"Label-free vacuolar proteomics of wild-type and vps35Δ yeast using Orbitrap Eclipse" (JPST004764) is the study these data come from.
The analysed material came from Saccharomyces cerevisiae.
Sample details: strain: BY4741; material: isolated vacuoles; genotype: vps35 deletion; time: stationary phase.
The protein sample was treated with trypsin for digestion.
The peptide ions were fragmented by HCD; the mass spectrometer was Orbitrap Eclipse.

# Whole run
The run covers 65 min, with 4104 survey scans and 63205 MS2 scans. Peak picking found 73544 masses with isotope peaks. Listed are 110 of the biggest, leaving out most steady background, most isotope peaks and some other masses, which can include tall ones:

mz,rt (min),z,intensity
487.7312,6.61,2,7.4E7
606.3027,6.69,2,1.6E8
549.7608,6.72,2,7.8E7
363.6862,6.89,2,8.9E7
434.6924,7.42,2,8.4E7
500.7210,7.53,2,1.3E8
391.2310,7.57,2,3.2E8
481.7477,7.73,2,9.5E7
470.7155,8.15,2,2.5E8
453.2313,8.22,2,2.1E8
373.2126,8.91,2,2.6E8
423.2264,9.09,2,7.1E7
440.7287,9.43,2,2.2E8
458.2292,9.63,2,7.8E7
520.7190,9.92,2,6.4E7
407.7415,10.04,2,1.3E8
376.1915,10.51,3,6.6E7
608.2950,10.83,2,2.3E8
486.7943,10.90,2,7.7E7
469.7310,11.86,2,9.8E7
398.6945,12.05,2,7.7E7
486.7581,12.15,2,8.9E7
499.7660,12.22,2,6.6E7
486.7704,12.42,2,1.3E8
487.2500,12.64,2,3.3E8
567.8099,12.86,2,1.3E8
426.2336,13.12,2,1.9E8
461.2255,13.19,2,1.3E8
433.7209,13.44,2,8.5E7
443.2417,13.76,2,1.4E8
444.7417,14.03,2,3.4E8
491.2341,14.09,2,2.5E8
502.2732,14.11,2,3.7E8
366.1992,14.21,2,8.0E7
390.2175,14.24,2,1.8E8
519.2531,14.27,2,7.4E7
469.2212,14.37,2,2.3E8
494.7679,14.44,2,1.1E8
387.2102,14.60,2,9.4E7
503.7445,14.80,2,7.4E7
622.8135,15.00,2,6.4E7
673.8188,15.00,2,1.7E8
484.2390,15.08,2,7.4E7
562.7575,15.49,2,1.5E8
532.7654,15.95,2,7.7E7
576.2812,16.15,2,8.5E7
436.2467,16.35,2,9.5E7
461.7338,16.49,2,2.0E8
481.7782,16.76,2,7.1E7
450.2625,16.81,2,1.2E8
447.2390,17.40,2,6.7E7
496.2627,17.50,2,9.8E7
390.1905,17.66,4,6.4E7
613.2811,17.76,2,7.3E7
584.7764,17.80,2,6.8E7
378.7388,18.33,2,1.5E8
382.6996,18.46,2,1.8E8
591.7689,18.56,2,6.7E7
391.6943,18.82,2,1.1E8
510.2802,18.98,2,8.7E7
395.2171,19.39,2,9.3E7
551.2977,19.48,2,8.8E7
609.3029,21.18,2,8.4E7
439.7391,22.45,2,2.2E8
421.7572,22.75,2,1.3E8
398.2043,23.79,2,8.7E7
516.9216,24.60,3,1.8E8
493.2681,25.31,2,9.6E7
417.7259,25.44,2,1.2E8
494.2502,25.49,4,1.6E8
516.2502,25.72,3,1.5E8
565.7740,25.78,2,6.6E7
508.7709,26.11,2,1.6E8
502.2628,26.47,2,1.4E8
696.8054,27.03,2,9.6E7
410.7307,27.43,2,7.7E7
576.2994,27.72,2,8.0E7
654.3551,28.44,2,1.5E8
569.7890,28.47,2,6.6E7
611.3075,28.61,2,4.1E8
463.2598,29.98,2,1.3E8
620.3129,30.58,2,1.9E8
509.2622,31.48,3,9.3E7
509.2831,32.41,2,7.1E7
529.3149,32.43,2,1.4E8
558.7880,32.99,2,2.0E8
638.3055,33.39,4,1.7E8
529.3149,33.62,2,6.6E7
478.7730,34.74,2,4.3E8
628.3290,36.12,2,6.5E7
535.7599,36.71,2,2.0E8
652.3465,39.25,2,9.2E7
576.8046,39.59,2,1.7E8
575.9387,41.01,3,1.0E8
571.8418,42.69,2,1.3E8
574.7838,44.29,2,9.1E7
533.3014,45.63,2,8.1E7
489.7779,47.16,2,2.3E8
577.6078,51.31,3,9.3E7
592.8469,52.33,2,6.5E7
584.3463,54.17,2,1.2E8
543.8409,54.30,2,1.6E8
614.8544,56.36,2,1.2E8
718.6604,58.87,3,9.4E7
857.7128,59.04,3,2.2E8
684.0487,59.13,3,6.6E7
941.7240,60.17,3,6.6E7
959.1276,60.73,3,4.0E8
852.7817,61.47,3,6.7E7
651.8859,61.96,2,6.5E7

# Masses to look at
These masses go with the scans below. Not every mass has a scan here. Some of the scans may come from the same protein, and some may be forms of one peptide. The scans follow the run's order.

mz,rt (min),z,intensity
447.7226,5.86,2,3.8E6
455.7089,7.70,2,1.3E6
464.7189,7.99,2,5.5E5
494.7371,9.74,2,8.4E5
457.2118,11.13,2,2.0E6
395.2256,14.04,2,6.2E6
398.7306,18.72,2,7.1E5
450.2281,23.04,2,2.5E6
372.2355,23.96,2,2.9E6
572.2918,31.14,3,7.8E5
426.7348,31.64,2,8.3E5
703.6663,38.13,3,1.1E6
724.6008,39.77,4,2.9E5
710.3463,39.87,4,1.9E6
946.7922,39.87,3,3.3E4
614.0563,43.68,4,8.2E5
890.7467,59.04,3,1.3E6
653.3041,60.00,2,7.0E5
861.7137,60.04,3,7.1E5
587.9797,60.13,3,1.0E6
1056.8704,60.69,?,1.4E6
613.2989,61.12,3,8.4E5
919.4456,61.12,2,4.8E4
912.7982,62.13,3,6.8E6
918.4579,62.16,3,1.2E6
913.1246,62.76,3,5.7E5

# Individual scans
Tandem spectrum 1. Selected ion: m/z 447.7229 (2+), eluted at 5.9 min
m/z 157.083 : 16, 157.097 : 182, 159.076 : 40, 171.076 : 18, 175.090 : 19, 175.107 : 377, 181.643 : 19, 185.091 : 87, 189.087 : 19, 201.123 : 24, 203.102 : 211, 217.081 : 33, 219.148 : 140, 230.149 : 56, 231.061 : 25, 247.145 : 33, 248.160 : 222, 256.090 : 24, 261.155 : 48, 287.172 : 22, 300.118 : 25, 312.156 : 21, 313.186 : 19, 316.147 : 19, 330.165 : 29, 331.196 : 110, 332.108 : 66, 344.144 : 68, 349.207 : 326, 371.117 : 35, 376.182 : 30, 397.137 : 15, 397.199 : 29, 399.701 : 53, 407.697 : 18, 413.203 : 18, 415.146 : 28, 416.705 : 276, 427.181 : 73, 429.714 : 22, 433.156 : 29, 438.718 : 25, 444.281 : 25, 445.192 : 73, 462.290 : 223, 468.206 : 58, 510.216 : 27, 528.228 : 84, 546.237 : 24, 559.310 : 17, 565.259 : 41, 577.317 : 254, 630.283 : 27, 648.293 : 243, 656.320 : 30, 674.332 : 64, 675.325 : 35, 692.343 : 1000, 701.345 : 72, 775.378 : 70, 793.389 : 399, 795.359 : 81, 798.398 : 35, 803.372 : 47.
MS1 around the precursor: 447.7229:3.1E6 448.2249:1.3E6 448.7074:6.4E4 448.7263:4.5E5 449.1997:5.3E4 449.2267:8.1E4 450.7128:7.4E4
Fragment annotation: 248.160: y2 +TK | 349.207: y3 +T | 462.290: y4 +I | 577.317: y5 +D | 692.343: y6 +D | 793.389: y7 +T | 397.199: y7(2+) | 203.102: b2 +TT | 433.156: b4 +DD | 546.237: b5 +I | 230.149: y2-H2O | 331.196: y3-H2O | 444.281: y4-H2O | 559.310: y5-H2O | 674.332: y6-H2O | 775.378: y7-H2O | 185.091: b2-H2O | 300.118: b3-H2O | 415.146: b4-H2O | 528.228: b5-H2O | 175.107: a2 | 438.718: p-H2O(2+) | 189.087: internal TD-CO | 217.081: internal TD | 231.061: internal DD | 312.156: internal DIT-H2O | 330.165: internal DIT | 332.108: internal TDD | 344.144: internal DDI | 445.192: internal TDDI
Candidate peptides:
- TTDDITTK (0.99)
From: ER membrane protein complex subunit 1 (EMC1, P25574)
Another precursor seems to contribute: VFASNDGGK [z=2] - 247.145: b2 | 261.155: y3 | 376.182: y4 | 648.293: y7 | 795.359: y8

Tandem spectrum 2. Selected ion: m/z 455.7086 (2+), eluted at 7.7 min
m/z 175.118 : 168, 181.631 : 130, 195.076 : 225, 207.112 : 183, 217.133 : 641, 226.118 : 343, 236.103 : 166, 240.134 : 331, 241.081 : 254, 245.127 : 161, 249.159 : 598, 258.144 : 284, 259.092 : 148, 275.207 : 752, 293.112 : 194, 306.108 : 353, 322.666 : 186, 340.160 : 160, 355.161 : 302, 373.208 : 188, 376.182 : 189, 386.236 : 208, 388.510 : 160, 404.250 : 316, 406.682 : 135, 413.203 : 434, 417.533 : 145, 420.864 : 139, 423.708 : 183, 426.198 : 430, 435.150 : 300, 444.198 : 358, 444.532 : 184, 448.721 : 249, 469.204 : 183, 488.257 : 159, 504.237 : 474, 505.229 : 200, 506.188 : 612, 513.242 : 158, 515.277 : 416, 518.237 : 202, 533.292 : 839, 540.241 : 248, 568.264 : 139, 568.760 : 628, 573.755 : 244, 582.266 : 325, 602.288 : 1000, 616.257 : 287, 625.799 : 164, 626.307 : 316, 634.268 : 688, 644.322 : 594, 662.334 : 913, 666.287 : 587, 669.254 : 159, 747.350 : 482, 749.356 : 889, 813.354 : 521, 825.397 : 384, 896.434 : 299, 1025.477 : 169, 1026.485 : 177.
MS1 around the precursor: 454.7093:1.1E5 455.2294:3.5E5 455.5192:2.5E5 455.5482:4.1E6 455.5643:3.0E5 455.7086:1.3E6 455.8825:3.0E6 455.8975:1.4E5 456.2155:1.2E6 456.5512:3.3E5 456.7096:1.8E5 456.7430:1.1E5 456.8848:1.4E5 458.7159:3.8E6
Fragment annotation: 376.182: y3 +NDK | 505.229: y4 +E | 634.268: y5 +E | 747.350: y6 +L | 616.257: y5-H2O | 249.159: a2
Candidate peptides:
- YLEENDK (0.80)
From: Nucleolar complex protein 2 (NOC2, P39744), if the peptide is right
Another precursor seems to contribute: NPQEAYEEEKK [z=3] - 275.207: y2 | 340.160: b3 | 404.250: y3 | 469.204: b4 | 533.292: y4 | 540.241: b5 | 662.334: y5 | 825.397: y6 | 896.434: y7 | 1025.477: y8

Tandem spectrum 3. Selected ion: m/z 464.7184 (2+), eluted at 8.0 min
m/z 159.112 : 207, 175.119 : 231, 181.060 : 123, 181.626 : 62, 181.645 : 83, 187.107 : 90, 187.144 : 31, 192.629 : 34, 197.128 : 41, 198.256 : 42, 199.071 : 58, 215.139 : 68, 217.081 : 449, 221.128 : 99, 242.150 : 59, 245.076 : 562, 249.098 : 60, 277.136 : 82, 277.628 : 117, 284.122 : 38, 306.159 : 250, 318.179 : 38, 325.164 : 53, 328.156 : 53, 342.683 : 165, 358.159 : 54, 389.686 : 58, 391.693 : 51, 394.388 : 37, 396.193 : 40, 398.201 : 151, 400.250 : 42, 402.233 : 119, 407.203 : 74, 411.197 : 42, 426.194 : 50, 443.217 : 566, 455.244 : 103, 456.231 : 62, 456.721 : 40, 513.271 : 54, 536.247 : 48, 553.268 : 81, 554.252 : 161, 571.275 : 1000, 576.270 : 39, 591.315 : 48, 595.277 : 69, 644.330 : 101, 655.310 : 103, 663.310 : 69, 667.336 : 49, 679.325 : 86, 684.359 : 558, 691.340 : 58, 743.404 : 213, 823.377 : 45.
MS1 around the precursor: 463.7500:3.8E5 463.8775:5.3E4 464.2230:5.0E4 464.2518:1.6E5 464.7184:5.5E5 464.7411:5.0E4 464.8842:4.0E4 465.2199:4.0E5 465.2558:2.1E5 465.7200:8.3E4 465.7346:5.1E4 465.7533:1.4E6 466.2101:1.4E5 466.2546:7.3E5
Fragment annotation: 175.119: y1 +R | 306.159: y2 +M | 443.217: y3 +H | 571.275: y4 +Q | 684.359: y5 +I | 342.683: y5(2+) | 407.203: y6(2+) +E | 245.076: b2 +DE | 358.159: b3 +I | 426.194: y3-NH3 | 553.268: y4-H2O | 554.252: y4-NH3 | 277.628: y4-NH3(2+) | 667.336: y5-NH3 | 398.201: y6-H2O(2+) | 217.081: a2 | 242.150: internal IQ
Candidate peptides:
- DEIQHMR (0.99)
From: Pyruvate dehydrogenase E1 component subunit alpha, mitochondrial (PDA1, P16387)

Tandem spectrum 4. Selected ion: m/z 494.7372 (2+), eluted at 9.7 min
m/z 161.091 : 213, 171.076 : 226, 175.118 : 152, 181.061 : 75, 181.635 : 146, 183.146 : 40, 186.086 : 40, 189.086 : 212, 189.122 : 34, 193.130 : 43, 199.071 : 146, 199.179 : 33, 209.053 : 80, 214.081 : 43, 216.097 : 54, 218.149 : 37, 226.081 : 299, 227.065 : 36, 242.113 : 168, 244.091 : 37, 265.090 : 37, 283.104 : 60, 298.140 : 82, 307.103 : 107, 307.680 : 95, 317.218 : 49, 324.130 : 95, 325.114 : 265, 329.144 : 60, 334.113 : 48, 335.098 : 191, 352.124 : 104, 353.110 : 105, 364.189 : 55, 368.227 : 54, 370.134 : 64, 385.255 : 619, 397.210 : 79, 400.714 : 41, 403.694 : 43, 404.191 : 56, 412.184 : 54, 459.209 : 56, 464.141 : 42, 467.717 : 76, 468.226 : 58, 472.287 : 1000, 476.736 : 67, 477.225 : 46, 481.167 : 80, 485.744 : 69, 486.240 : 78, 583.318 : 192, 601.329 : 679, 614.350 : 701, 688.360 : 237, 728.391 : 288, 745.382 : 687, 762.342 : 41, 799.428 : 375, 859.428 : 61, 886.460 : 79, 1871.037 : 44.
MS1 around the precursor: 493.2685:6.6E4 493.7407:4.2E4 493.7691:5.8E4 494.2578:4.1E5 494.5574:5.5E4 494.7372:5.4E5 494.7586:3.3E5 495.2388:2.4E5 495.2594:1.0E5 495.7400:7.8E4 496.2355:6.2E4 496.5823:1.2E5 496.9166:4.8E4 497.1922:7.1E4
Fragment annotation: 175.118: y1 +R | 385.255: y3 +PL | 472.287: y4 +S | 601.329: y5 +E | 688.360: y6 +S | 745.382: y7 +G | 859.428: y8 +N | 244.091: b2 +EN | 368.227: y3-NH3 | 583.318: y5-H2O | 364.189: y7-H2O(2+) | 226.081: b2-H2O | 227.065: b2-NH3 | 283.104: b3-H2O | 370.134: b4-H2O | 216.097: a2
Candidate peptides:
- ENGSESPLR (0.99)
From: Nucleolar complex protein 2 (NOC2, P39744)

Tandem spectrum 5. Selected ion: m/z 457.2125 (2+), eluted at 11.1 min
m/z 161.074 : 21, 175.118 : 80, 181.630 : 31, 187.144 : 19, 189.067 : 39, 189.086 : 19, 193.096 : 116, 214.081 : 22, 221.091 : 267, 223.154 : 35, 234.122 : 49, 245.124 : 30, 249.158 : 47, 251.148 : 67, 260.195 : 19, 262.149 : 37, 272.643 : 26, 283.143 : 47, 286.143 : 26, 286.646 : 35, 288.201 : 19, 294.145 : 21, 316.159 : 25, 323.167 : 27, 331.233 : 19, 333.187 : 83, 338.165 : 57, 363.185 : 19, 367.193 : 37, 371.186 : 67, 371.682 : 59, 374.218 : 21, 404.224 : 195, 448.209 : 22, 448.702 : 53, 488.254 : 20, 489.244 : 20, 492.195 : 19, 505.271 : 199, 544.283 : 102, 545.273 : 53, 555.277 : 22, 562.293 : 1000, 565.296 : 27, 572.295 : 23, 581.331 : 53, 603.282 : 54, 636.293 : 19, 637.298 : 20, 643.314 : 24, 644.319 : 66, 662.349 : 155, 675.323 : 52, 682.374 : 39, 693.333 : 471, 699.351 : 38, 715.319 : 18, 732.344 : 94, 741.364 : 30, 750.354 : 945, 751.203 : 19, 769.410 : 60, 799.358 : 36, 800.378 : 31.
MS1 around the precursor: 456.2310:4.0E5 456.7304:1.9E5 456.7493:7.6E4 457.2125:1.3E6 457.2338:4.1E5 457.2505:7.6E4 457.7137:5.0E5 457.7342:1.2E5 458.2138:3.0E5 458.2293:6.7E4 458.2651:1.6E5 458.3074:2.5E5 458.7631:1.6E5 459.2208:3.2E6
Fragment annotation: 175.118: y1 +R | 262.149: y2 +S | 333.187: y3 +A | 404.224: y4 +A | 505.271: y5 +T | 562.293: y6 +G | 693.333: y7 +M | 750.354: y8 +G | 221.091: b2 +YG | 245.124: y2-NH3 | 316.159: y3-NH3 | 544.283: y6-H2O | 272.643: y6-H2O(2+) | 675.323: y7-H2O | 338.165: y7-H2O(2+) | 732.344: y8-H2O | 492.195: b5-H2O | 193.096: a2 | 448.209: p-H2O(2+) | 448.702: p-NH3(2+) | 161.074: internal GM-CO | 189.067: internal GM
Candidate peptides:
- YGMGTAASR (0.99)
From: Pyruvate dehydrogenase E1 component subunit alpha, mitochondrial (PDA1, P16387)

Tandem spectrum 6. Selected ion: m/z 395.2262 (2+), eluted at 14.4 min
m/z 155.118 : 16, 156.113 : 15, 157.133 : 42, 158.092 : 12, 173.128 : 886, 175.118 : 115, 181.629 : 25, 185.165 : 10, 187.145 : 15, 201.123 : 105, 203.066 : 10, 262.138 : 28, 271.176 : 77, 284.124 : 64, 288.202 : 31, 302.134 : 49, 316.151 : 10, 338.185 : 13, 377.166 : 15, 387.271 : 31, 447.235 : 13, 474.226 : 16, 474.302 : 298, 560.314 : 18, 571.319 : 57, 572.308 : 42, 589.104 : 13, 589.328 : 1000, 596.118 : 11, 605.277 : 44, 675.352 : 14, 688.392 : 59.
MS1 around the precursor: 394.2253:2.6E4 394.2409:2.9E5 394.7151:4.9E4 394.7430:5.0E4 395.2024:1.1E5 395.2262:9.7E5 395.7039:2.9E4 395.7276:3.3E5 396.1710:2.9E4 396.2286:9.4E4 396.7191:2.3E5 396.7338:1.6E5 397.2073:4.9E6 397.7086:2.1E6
Fragment annotation: 175.118: y1 +R | 288.202: y2 +I | 387.271: y3 +V | 474.302: y4 +S | 589.328: y5 +D | 688.392: y6 +V | 201.123: b2 +TV | 316.151: b3 +D | 158.092: y1-NH3 | 271.176: y2-NH3 | 571.319: y5-H2O | 572.308: y5-NH3 | 173.128: a2 | 203.066: internal DS | 284.124: internal VDS-H2O | 302.134: internal VDS
Candidate peptides:
- TVDSVIR (0.99)
From: ER membrane protein complex subunit 1 (EMC1, P25574)

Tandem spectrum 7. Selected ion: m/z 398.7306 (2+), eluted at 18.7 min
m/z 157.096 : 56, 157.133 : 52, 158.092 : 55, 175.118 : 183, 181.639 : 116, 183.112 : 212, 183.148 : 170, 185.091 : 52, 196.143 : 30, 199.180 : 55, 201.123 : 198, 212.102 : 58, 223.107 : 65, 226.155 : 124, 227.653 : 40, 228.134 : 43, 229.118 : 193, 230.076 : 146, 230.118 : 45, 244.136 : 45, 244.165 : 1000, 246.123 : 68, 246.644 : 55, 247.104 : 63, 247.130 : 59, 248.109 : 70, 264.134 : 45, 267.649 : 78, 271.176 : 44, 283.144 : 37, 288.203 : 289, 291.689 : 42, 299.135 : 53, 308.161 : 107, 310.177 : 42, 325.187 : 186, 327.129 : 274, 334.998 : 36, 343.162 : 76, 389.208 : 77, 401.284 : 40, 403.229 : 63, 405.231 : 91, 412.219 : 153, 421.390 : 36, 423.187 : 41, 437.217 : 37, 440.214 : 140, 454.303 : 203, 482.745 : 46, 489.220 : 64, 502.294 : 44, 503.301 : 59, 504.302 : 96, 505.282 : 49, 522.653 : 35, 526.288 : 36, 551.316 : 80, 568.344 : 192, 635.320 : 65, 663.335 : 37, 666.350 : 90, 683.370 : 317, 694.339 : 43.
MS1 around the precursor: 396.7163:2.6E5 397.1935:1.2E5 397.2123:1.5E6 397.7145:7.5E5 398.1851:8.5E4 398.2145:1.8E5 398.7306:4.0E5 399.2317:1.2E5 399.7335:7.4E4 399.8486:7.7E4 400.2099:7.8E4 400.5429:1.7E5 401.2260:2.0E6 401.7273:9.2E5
Fragment annotation: 244.165: y2 +PK | 454.303: y4 +PI | 227.653: y4(2+) | 568.344: y5 +N | 683.370: y6 +D | 229.118: b2 +LD | 343.162: b3 +N | 440.214: b4 +P | 226.155: y2-H2O | 551.316: y5-NH3 | 666.350: y6-NH3 | 423.187: b4-NH3 | 201.123: a2 | 412.219: a4 | 325.187: internal NPI | 327.129: internal DNP
Candidate peptides:
- LDNPIPK (0.99)
From: Chitin synthase 2 (CHS2, P14180)

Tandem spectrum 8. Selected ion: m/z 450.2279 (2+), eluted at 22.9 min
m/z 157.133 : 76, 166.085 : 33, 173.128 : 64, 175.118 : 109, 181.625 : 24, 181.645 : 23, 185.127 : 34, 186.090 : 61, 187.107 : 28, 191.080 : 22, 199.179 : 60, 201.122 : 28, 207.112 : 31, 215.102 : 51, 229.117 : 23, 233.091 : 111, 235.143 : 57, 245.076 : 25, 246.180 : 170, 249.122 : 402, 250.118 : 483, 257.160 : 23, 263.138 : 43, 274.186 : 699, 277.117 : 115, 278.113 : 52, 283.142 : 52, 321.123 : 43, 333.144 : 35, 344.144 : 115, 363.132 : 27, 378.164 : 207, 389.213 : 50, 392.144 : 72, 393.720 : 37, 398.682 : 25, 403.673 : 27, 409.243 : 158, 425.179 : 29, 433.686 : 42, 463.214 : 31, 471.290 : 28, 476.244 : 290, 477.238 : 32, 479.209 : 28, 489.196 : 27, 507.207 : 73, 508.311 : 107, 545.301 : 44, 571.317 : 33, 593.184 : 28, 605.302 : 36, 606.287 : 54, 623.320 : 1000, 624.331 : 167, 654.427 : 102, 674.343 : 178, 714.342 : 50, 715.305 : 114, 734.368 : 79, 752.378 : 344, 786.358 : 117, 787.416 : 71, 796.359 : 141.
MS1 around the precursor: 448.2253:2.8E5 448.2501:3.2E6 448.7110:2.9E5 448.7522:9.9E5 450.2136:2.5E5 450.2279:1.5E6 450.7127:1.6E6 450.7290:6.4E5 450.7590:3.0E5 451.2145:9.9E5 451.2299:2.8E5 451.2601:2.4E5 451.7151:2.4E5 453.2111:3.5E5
Fragment annotation: 246.180: y2 +VK | 409.243: y3 +Y | 508.311: y4 +V | 752.378: y6 +ED | 277.117: b2 +FE | 392.144: b3 +D | 734.368: y6-H2O | 249.122: a2 | 344.144: internal EDV | 378.164: internal DVY | 507.207: internal EDVY
Candidate peptides:
- FEDVYVK (0.95)
From: Pyruvate dehydrogenase E1 component subunit alpha, mitochondrial (PDA1, P16387)

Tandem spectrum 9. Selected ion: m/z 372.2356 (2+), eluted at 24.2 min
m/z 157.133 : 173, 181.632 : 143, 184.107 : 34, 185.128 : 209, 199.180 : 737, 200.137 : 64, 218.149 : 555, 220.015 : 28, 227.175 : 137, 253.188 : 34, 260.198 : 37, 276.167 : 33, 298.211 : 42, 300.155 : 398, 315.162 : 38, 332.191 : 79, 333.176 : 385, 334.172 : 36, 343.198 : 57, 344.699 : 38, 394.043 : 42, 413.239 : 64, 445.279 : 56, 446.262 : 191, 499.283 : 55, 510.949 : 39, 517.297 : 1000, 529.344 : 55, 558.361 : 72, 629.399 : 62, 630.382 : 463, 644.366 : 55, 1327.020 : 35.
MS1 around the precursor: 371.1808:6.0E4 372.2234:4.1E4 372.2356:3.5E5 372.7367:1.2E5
Fragment annotation: 218.149: y2 +AK | 333.176: y3 +D | 446.262: y4 +L | 517.297: y5 +A | 630.382: y6 +L | 227.175: b2 +LL | 298.211: b3 +A | 200.137: y2-H2O | 315.162: y3-H2O | 499.283: y5-H2O | 199.180: a2 | 157.133: internal LA-CO | 185.128: internal LA | 300.155: internal ALD | 413.239: internal LALD
Candidate peptides:
- LLALDAK (0.99)
From: ER membrane protein complex subunit 1 (EMC1, P25574)

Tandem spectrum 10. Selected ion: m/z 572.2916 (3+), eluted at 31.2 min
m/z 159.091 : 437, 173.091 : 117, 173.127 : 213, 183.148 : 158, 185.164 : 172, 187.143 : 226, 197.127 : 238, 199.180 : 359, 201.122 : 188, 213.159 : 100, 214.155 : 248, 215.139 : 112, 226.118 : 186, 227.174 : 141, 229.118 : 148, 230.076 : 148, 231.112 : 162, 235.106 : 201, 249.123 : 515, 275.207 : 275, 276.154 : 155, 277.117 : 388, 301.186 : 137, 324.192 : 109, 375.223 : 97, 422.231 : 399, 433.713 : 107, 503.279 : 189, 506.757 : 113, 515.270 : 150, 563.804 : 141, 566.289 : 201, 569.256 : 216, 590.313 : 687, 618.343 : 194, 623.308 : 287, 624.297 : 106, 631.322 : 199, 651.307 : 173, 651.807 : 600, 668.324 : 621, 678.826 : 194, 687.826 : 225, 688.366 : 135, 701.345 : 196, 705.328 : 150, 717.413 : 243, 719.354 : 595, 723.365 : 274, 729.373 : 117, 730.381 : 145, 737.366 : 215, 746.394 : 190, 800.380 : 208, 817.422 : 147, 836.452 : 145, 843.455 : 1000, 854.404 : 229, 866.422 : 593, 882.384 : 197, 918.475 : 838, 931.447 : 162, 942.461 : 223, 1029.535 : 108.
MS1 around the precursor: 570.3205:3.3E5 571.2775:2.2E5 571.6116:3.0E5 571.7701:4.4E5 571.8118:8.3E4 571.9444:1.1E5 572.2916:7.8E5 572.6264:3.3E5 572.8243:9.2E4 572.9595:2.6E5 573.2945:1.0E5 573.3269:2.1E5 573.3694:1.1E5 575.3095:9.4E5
Fragment annotation: 275.207: y2 +KK | 618.343: y5 +EVD | 843.455: y7 +PQ | 422.231: y7(2+) | 1029.535: y8 +W | 515.270: y8(2+) | 623.308: y10(2+) +TD | 687.826: y11(2+) +E | 737.366: y12(2+) +V | 729.373: y6-NH3 | 506.757: y8-NH3(2+) | 678.826: y11-H2O(2+) | 324.192: b3-NH3 | 668.324: b6-H2O | 854.404: b7-H2O | 214.155: a2 | 566.289: p-H2O(3+) | 569.256: internal PQEVD | 159.091: Imm-W
Candidate peptides:
- QIVETDWPQEVDKK (0.99)
From: Chitin synthase 2 (CHS2, P14180)

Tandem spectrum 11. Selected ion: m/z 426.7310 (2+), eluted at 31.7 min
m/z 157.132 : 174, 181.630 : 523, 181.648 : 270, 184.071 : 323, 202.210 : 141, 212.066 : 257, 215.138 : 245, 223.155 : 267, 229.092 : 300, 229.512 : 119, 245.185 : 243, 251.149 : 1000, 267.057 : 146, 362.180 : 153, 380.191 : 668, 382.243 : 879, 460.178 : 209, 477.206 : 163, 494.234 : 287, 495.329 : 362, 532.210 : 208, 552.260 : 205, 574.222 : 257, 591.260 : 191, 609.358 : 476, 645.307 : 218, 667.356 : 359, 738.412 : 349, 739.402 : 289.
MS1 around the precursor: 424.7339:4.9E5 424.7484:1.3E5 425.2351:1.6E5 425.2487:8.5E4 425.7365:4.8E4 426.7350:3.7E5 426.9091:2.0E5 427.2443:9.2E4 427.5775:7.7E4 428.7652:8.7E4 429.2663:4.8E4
Fragment annotation: 245.185: y2 +IL | 382.243: y3 +H | 495.329: y4 +L | 738.412: y6 +NE | 229.092: b2 +NN | 212.066: b2-NH3 | 362.180: internal ELH-H2O | 380.191: internal ELH | 494.234: internal NELH
Candidate peptides:
- NNELHIL (0.99)
From: ER membrane protein complex subunit 1 (EMC1, P25574)

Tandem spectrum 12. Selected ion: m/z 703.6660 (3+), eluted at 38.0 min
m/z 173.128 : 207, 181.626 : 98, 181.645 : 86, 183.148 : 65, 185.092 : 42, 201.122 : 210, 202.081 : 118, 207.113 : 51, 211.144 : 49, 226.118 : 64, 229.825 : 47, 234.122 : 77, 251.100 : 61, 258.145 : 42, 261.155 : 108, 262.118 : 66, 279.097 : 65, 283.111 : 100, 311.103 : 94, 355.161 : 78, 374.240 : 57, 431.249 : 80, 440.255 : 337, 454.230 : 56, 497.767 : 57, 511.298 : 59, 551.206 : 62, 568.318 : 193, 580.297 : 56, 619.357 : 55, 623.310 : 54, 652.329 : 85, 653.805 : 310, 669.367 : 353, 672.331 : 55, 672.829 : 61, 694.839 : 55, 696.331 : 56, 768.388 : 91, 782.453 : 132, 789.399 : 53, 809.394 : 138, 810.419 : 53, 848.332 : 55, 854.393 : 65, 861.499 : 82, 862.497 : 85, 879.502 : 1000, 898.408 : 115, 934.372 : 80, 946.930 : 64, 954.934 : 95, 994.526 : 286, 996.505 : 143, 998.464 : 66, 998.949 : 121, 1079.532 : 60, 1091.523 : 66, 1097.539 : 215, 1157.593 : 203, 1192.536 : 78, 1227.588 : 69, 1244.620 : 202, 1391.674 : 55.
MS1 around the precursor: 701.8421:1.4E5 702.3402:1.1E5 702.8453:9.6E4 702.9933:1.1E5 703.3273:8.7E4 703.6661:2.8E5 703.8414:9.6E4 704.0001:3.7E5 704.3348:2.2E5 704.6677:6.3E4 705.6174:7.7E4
Fragment annotation: 261.155: y2 +NK | 374.240: y3 +I | 511.298: y4 +H | 568.318: y5 +G | 669.367: y6 +T | 782.453: y7 +L | 879.502: y8 +P | 440.255: y8(2+) | 994.526: y9 +D | 497.767: y9(2+) | 1157.593: y10 +Y | 1244.620: y11 +S | 1391.674: y12 +F | 854.393: y15(2+) +SDN | 954.934: y17(2+) +NS | 998.464: y18(2+) +S | 201.122: b2 +LS | 861.499: y8-H2O | 431.249: y8-H2O(2+) | 1227.588: y11-NH3 | 848.332: b8-NH3 | 173.128: a2 | 183.148: internal PL-CO | 202.081: internal SN | 211.144: internal PL | 234.122: internal NF-CO | 251.100: internal SY | 262.118: internal NF | 279.097: internal YD | 619.357: internal PLTGHI | 862.497: y8-H2O isotope
Candidate peptides:
- LSNSSDNFSYDPLTGHINK (0.99)
From: ER membrane protein complex subunit 1 (EMC1, P25574)

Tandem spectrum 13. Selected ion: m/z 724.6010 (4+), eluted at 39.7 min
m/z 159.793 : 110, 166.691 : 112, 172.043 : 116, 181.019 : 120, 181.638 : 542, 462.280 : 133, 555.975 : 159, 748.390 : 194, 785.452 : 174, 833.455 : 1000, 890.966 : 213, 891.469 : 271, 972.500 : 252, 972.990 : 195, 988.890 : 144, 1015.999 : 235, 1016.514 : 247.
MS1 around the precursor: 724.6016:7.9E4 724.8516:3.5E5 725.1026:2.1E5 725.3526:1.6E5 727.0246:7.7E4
Fragment annotation: 748.390: y6 | 833.455: y14(2+) | 555.975: y14(3+) | 890.966: y15(2+) +D | 972.500: y16(2+) +Y | 1015.999: y17(2+) +S | 891.469: y15(2+) isotope
Candidate peptides:
- LSNSSDNFSYDPLTGHINK(cam)PQFQTK (0.35)
From: ER membrane protein complex subunit 1 (EMC1, P25574), if the peptide is right

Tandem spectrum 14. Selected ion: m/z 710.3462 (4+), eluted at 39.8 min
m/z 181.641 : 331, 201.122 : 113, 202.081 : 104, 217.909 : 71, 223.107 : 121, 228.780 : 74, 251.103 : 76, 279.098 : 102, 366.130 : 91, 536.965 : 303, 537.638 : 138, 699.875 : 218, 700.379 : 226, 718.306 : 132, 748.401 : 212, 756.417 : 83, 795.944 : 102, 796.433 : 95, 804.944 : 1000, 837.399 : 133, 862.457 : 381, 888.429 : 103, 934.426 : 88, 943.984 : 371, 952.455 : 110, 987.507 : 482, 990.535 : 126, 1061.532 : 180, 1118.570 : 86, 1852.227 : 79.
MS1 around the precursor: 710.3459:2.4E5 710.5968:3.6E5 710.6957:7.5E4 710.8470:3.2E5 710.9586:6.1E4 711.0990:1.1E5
Against scan 12, this peptide measures about 729.38 Da heavier. The peaks in common include scan 12's b2. Moved by the same mass, divided by the ion's charge: that scan's y2 to 990.535 (y8 here), y8(2+) to 804.944 (y14(2+) here), y9(2+) to 862.457 (y15(2+) here).
Fragment annotation: 748.401: y6 | 990.535: y8 +NK | 699.875: y12(2+) | 756.417: y13(2+) +L | 804.944: y14(2+) +P | 536.965: y14(3+) | 862.457: y15(2+) +D | 943.984: y16(2+) +Y | 987.507: y17(2+) +S | 201.122: b2 +LS | 718.306: b7 | 795.944: y14-H2O(2+) | 796.433: y14-NH3(2+) | 202.081: internal SN | 223.107: internal SY-CO | 251.103: internal SY | 279.098: internal YD | 366.130: internal SYD | 700.379: y12(2+) isotope
Candidate peptides:
- LSNSSDNFSYDPLTGHINKPQFQTK (0.90)
From: ER membrane protein complex subunit 1 (EMC1, P25574)

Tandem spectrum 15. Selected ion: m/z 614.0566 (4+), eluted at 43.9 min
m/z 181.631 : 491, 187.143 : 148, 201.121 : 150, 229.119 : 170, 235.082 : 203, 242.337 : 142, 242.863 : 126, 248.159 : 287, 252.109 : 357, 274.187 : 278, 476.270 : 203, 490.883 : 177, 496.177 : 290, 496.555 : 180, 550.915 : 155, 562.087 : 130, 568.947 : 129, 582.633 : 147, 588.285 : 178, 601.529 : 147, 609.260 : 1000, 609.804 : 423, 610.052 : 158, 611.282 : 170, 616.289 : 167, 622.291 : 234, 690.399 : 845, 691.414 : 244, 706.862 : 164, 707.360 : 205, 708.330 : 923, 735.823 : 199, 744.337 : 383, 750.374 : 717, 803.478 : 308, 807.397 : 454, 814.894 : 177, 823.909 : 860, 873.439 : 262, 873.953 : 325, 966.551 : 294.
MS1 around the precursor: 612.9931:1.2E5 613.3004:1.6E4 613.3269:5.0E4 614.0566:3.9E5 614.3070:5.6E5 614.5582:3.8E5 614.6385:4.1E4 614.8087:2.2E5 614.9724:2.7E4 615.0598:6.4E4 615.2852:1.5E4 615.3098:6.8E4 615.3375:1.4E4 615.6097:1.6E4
Fragment annotation: 248.159: y2 +TK | 476.270: y4 +EV | 690.399: y6 +TI | 803.478: y7 +L | 966.551: y8 +Y | 706.862: y12(2+) | 750.374: y13(2+) +S | 823.909: y14(2+) +F | 873.439: y15(2+) +V | 582.633: y15(3+) | 252.109: b2 +NH | 496.177: b4 +DE | 609.260: b5 +L | 708.330: b6 +V | 807.397: b7 +V | 744.337: b13(2+) | 496.555: b13(3+) | 550.915: b14(3+) +Y | 622.291: b16(3+) +LT | 814.894: y14-H2O(2+) | 235.082: b2-NH3 | 735.823: b13-NH3(2+) | 609.804: p-NH3(4+) | 201.121: internal VT | 229.119: internal EV | 610.052: p-NH3(4+) isotope | 707.360: y12(2+) isotope
Candidate peptides:
- NHDELVVFSHDGHYLTIEVTK (0.99)
From: ER membrane protein complex subunit 1 (EMC1, P25574)

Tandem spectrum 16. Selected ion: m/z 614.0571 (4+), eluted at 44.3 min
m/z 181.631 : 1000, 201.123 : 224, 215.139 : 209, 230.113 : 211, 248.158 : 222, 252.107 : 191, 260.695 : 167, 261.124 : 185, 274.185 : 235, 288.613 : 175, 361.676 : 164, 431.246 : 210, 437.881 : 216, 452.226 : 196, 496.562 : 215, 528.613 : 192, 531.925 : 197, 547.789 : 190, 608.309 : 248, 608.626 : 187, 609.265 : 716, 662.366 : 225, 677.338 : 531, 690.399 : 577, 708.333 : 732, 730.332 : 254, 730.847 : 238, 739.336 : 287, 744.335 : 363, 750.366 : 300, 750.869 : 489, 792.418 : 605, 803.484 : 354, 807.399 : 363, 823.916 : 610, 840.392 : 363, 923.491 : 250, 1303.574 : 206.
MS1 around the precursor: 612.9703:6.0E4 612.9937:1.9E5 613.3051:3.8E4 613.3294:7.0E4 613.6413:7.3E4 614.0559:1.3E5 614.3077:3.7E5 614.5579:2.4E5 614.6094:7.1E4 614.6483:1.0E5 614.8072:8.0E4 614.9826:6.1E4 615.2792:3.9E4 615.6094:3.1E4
Same precursor as scan 15 and at about the same time. The peaks in common include scan 15's b7, b13(2+), b13(3+), y2, y6, y7, y13(2+) and y14(2+).
Fragment annotation: 248.158: y2 +TK | 690.399: y6 | 803.484: y7 +L | 750.366: y13(2+) | 823.916: y14(2+) +F | 252.107: b2 +NH | 609.265: b5 +DEL | 708.333: b6 +V | 807.399: b7 +V | 744.335: b13(2+) | 496.562: b13(3+) | 750.869: y13(2+) isotope
Candidate peptides:
- NHDELVVFSHDGHYLTIEVTK (0.90)
From: ER membrane protein complex subunit 1 (EMC1, P25574)

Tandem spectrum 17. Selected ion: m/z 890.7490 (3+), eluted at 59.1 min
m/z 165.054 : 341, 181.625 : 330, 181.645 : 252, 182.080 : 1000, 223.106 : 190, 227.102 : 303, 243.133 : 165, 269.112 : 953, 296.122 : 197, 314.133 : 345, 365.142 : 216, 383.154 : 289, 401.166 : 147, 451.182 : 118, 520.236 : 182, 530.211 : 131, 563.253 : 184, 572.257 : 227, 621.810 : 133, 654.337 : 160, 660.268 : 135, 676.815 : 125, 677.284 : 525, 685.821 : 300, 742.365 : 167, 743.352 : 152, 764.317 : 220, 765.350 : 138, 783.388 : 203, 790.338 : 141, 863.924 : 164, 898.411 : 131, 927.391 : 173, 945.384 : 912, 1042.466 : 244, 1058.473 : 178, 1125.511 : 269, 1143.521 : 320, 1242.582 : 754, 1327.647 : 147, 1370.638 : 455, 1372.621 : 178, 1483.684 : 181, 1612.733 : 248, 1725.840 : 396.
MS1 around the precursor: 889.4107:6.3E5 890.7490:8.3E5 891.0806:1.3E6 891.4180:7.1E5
Fragment annotation: 182.080: y1 +Y | 269.112: y2 +S | 945.384: y8 | 1058.473: y9 +L | 654.337: b6 | 783.388: b7 +E | 1042.466: b10 +GSD | 1143.521: b11 +T | 572.257: b11(2+) | 1242.582: b12 +V | 1370.638: b13 +Q | 685.821: b13(2+) | 742.365: b14(2+) +I | 1725.840: b16 +EL | 1125.511: b11-H2O | 563.253: b11-H2O(2+) | 676.815: b13-H2O(2+) | 227.102: internal PE | 243.133: internal IE | 296.122: internal PES-H2O | 314.133: internal PES | 401.166: internal PESS | 451.182: internal ESSF
Candidate peptides:
- KAPEDIEGSDTVQIELPESSFESY (0.90)
From: Pyruvate dehydrogenase E1 component subunit alpha, mitochondrial (PDA1, P16387)

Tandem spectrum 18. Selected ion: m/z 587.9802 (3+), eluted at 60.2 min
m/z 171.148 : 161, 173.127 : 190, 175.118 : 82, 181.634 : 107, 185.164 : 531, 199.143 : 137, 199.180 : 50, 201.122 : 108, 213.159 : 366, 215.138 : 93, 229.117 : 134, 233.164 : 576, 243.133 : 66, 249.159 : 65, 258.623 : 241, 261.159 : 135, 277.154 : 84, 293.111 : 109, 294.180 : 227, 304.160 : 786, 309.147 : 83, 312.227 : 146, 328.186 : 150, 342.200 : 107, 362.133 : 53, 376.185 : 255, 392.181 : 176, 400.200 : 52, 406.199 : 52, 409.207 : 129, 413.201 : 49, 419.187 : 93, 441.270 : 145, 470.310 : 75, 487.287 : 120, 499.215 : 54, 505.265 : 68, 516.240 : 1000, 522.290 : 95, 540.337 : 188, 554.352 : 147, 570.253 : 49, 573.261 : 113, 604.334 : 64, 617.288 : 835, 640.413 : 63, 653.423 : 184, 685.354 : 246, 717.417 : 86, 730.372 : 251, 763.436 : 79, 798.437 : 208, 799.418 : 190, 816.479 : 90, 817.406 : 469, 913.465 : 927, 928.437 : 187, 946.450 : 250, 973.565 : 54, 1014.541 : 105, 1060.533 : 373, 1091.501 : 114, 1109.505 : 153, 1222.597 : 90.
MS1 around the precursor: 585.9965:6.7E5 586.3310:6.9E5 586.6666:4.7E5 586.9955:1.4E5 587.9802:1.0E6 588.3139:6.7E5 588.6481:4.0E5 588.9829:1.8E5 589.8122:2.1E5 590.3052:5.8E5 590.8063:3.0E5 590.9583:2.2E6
Fragment annotation: 175.118: y1 +R | 304.160: y2 +E | 419.187: y3 +D | 516.240: y4 +P | 258.623: y4(2+) | 617.288: y5 +T | 309.147: y5(2+) | 730.372: y6 +L | 817.406: y7 +S | 409.207: y7(2+) | 946.450: y8 +E | 1109.505: y9 +Y | 1222.597: y10 +L | 213.159: b2 +LV | 312.227: b3 +V | 540.337: b5 +VE | 653.423: b6 +L | 816.479: b7 +Y | 499.215: y4-NH3 | 400.200: y7-H2O(2+) | 928.437: y8-H2O | 1091.501: y9-H2O | 1014.541: b9-H2O | 185.164: a2 | 171.148: internal VV-CO | 173.127: internal SL-CO | 199.143: internal VV | 201.122: internal SL | 215.138: internal LT | 229.117: internal VE | 243.133: internal EL | 249.159: internal LY-CO | 277.154: internal LY | 293.111: internal YE | 328.186: internal VVE | 342.200: internal VEL | 406.199: internal ELY | 441.270: internal VVEL | 505.265: internal VELY
Candidate peptides:
- LVVVELYESLTPDER (0.99)
From: ER membrane protein complex subunit 1 (EMC1, P25574)

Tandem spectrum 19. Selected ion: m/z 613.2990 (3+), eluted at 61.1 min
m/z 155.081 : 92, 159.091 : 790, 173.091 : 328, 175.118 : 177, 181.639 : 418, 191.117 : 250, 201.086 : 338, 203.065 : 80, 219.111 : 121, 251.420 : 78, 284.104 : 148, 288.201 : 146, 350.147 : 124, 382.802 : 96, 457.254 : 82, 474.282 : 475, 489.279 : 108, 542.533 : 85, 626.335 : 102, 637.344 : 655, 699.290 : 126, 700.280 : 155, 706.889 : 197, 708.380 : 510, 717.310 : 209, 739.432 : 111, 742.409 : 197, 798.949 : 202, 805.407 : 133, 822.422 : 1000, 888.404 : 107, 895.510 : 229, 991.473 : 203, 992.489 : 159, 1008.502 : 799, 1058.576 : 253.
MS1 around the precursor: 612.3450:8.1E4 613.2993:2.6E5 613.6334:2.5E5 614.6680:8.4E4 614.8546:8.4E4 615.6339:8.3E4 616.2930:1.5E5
Fragment annotation: 175.118: y1 +R | 288.201: y2 +L | 474.282: y3 +W | 637.344: y4 +Y | 708.380: y5 +A | 822.422: y6 +N | 1008.502: y7 +W | 201.086: b2 +AE | 457.254: y3-NH3 | 991.473: y7-NH3 | 699.290: b7-H2O | 700.280: b7-NH3 | 173.091: a2 | 203.065: internal DS | 350.147: internal YW | 159.091: Imm-W
Candidate peptides:
- AELDSNSLWNAYWLR (0.99)
From: ER membrane protein complex subunit 1 (EMC1, P25574)

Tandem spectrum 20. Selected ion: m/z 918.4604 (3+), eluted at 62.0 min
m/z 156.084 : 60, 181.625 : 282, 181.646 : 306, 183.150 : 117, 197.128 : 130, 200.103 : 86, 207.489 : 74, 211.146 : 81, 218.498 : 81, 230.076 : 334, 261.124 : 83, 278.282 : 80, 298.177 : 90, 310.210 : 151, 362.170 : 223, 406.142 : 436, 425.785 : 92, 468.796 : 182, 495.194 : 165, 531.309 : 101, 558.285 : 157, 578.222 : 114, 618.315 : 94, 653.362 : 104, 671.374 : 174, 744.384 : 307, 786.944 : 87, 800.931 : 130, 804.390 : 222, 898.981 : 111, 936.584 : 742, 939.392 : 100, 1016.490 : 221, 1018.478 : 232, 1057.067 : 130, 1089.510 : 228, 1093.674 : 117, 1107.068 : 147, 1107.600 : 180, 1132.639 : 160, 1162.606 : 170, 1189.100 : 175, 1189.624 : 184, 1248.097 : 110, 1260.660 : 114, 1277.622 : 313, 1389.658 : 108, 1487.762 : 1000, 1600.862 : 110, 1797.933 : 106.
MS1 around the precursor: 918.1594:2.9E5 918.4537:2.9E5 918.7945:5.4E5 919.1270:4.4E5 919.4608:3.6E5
Fragment annotation: 1162.606: y9 | 1277.622: y10 +N(deam) | 1487.762: y12 +PI | 744.384: y12(2+) | 1600.862: y13 +I | 800.931: y13(2+) | 898.981: y15(2+) +PV | 495.194: b4 | 406.142: b3-H2O | 578.222: b5-H2O | 939.392: b8-H2O | 298.177: internal TPV | 310.210: internal PVI | 362.170: internal TPY | 671.374: internal PYTPVI
Candidate peptides:
- EFM(ox)ATPYTPVIPIN(deam)DNFIITHFR (0.85)
From: ER membrane protein complex subunit 1 (EMC1, P25574)

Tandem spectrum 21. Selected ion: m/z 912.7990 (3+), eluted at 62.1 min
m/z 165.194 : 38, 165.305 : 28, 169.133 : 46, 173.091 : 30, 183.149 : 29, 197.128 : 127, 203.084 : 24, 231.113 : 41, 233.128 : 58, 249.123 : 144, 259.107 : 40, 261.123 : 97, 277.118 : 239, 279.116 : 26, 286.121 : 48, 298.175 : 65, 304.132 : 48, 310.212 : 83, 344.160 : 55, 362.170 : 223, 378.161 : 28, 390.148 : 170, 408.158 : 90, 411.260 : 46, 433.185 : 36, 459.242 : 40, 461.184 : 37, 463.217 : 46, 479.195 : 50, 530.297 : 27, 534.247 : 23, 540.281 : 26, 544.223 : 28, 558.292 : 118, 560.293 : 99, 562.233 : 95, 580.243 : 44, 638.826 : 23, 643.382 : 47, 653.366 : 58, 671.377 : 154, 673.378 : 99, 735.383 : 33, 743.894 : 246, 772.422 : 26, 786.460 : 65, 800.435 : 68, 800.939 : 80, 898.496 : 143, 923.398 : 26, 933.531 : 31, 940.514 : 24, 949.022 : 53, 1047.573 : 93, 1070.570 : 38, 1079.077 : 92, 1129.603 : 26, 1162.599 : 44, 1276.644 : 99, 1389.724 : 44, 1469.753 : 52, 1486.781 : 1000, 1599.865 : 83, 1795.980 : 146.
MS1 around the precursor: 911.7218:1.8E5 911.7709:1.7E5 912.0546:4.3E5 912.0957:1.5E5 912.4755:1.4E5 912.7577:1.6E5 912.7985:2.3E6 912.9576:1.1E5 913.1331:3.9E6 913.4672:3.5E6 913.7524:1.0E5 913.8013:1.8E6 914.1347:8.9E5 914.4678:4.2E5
Fragment annotation: 459.242: y3 +HFR | 560.293: y4 +T | 673.378: y5 +I | 786.460: y6 +I | 933.531: y7 +F | 1047.573: y8 +N | 1162.599: y9 +D | 1276.644: y10 +N | 638.826: y10(2+) | 1389.724: y11 +I | 1486.781: y12 +P | 743.894: y12(2+) | 1599.865: y13 +I | 800.435: y13(2+) | 1795.980: y15 +PV | 898.496: y15(2+) | 949.022: y16(2+) +T | 1079.077: y18(2+) +PY | 1129.603: y19(2+) +T | 277.118: b2 +EF | 408.158: b3 +M | 479.195: b4 +A | 580.243: b5 +T | 1469.753: y12-NH3 | 735.383: y12-NH3(2+) | 940.514: y16-NH3(2+) | 1070.570: y18-NH3(2+) | 259.107: b2-H2O | 390.148: b3-H2O | 461.184: b4-H2O | 562.233: b5-H2O | 923.398: b8-H2O | 249.123: a2 | 169.133: internal PV-CO | 173.091: internal AT | 197.128: internal PV | 203.084: internal MA | 233.128: internal PY-CO | 261.123: internal PY | 279.116: internal FM | 286.121: internal MAT-H2O | 298.175: internal TPV | 304.132: internal MAT | 310.212: internal PVI | 344.160: internal TPY-H2O | 362.170: internal TPY | 411.260: internal TPVI | 463.217: internal TPYT | 558.292: internal PYTPV | 671.377: internal PYTPVI | 800.939: y13(2+) isotope
Candidate peptides:
- EFMATPYTPVIPINDNFIITHFR (0.99)
From: ER membrane protein complex subunit 1 (EMC1, P25574)

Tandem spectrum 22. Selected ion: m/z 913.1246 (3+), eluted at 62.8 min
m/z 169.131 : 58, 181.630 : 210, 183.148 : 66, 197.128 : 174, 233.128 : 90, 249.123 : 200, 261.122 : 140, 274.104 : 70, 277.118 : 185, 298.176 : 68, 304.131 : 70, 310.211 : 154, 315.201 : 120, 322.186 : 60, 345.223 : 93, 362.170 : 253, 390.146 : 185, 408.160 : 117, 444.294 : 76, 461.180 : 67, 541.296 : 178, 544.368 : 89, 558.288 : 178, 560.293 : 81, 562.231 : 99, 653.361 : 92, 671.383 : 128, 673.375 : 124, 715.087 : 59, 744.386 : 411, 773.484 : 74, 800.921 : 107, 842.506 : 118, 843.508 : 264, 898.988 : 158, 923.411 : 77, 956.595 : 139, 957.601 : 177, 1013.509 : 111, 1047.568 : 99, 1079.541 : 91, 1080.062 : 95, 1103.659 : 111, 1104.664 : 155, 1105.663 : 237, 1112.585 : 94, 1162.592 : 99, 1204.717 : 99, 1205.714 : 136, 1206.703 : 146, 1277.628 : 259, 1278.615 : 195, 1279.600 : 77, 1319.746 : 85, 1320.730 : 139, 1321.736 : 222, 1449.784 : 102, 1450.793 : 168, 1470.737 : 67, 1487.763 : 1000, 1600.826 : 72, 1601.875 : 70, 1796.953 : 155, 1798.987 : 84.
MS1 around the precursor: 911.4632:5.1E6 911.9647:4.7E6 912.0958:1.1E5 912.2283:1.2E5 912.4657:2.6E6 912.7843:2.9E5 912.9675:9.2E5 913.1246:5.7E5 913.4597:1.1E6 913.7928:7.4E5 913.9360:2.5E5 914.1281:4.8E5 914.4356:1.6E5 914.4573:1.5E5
Relative to scan 21, this peptide measures about 0.98 Da heavier. Recurring here: scan 21's b2, b3, y4, y5, y8 and y9. Moved by the same mass, divided by the ion's charge: scan 21's y10 to 1277.628, y12 to 1487.763, y12(2+) to 744.386, y13 to 1600.826, y13(2+) to 800.921.
Fragment annotation: 322.186: y2 +FR | 560.293: y4 +TH | 673.375: y5 +I | 1047.568: y8 +NFI | 1162.592: y9 +D | 1277.628: y10 +N(deam) | 1487.763: y12 +PI | 744.386: y12(2+) | 1600.826: y13 +I | 800.921: y13(2+) | 1796.953: y15 +PV | 898.988: y15(2+) | 277.118: b2 +EF | 408.160: b3 +M | 1470.737: y12-NH3 | 390.146: b3-H2O | 461.180: b4-H2O | 562.231: b5-H2O | 923.411: b8-H2O | 249.123: a2 | 298.176: internal TPV | 304.131: internal MAT | 310.211: internal PVI | 362.170: internal TPY | 558.288: internal PYTPV
Candidate peptides:
- EFMATPYTPVIPIN(deam)DNFIITHFR (0.98)
From: ER membrane protein complex subunit 1 (EMC1, P25574)

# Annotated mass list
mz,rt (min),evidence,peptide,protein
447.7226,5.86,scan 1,TTDDITTK,EMC1
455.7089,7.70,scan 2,YLEENDK (uncertain),"NOC2, if the peptide is right"
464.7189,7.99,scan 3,DEIQHMR,PDA1
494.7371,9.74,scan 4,ENGSESPLR,NOC2
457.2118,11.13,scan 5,YGMGTAASR,PDA1
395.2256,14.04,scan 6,TVDSVIR,EMC1
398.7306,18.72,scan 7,LDNPIPK,CHS2
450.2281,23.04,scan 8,FEDVYVK,PDA1
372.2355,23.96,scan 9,LLALDAK,EMC1
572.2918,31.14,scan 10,QIVETDWPQEVDKK,CHS2
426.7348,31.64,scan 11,NNELHIL,EMC1
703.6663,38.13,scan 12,LSNSSDNFSYDPLTGHINK,EMC1
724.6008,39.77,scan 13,LSNSSDNFSYDPLTGHINK(cam)PQFQTK (only a guess),"EMC1, if the peptide is right"
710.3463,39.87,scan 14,LSNSSDNFSYDPLTGHINKPQFQTK,EMC1
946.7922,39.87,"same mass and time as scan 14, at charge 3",LSNSSDNFSYDPLTGHINKPQFQTK,EMC1
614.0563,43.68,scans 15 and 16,NHDELVVFSHDGHYLTIEVTK,EMC1
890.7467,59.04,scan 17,KAPEDIEGSDTVQIELPESSFESY,PDA1
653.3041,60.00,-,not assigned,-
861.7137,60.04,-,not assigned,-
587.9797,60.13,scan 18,LVVVELYESLTPDER,EMC1
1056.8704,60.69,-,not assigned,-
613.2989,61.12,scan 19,AELDSNSLWNAYWLR,EMC1
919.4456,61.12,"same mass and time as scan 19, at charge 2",AELDSNSLWNAYWLR,EMC1
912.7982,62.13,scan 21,EFMATPYTPVIPINDNFIITHFR,EMC1
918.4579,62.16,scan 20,EFM(ox)ATPYTPVIPIN(deam)DNFIITHFR,EMC1
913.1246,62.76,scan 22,EFMATPYTPVIPIN(deam)DNFIITHFR,EMC1

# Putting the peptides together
- Scans 1, 6, 9, 11, 12, 14, 15, 16, 18, 19, 20, 21 and 22: 10 peptides of ER membrane protein complex subunit 1 (EMC1, P25574). These scans cover residues 150-156, 241-255, 281-287, 342-362, 378-384, 557-596, 612-619 and 655-677 of its 760 residues. Scan 13 may belong here too.
- Scans 3, 5, 8 and 17: 4 peptides of Pyruvate dehydrogenase E1 component subunit alpha, mitochondrial (PDA1, P16387). These scans cover residues 42-65, 247-255, 325-331 and 387-393 of its 420 residues.
- Scans 7 and 10: 2 peptides of Chitin synthase 2 (CHS2, P14180). These scans cover residues 239-245 and 828-841 of its 963 residues.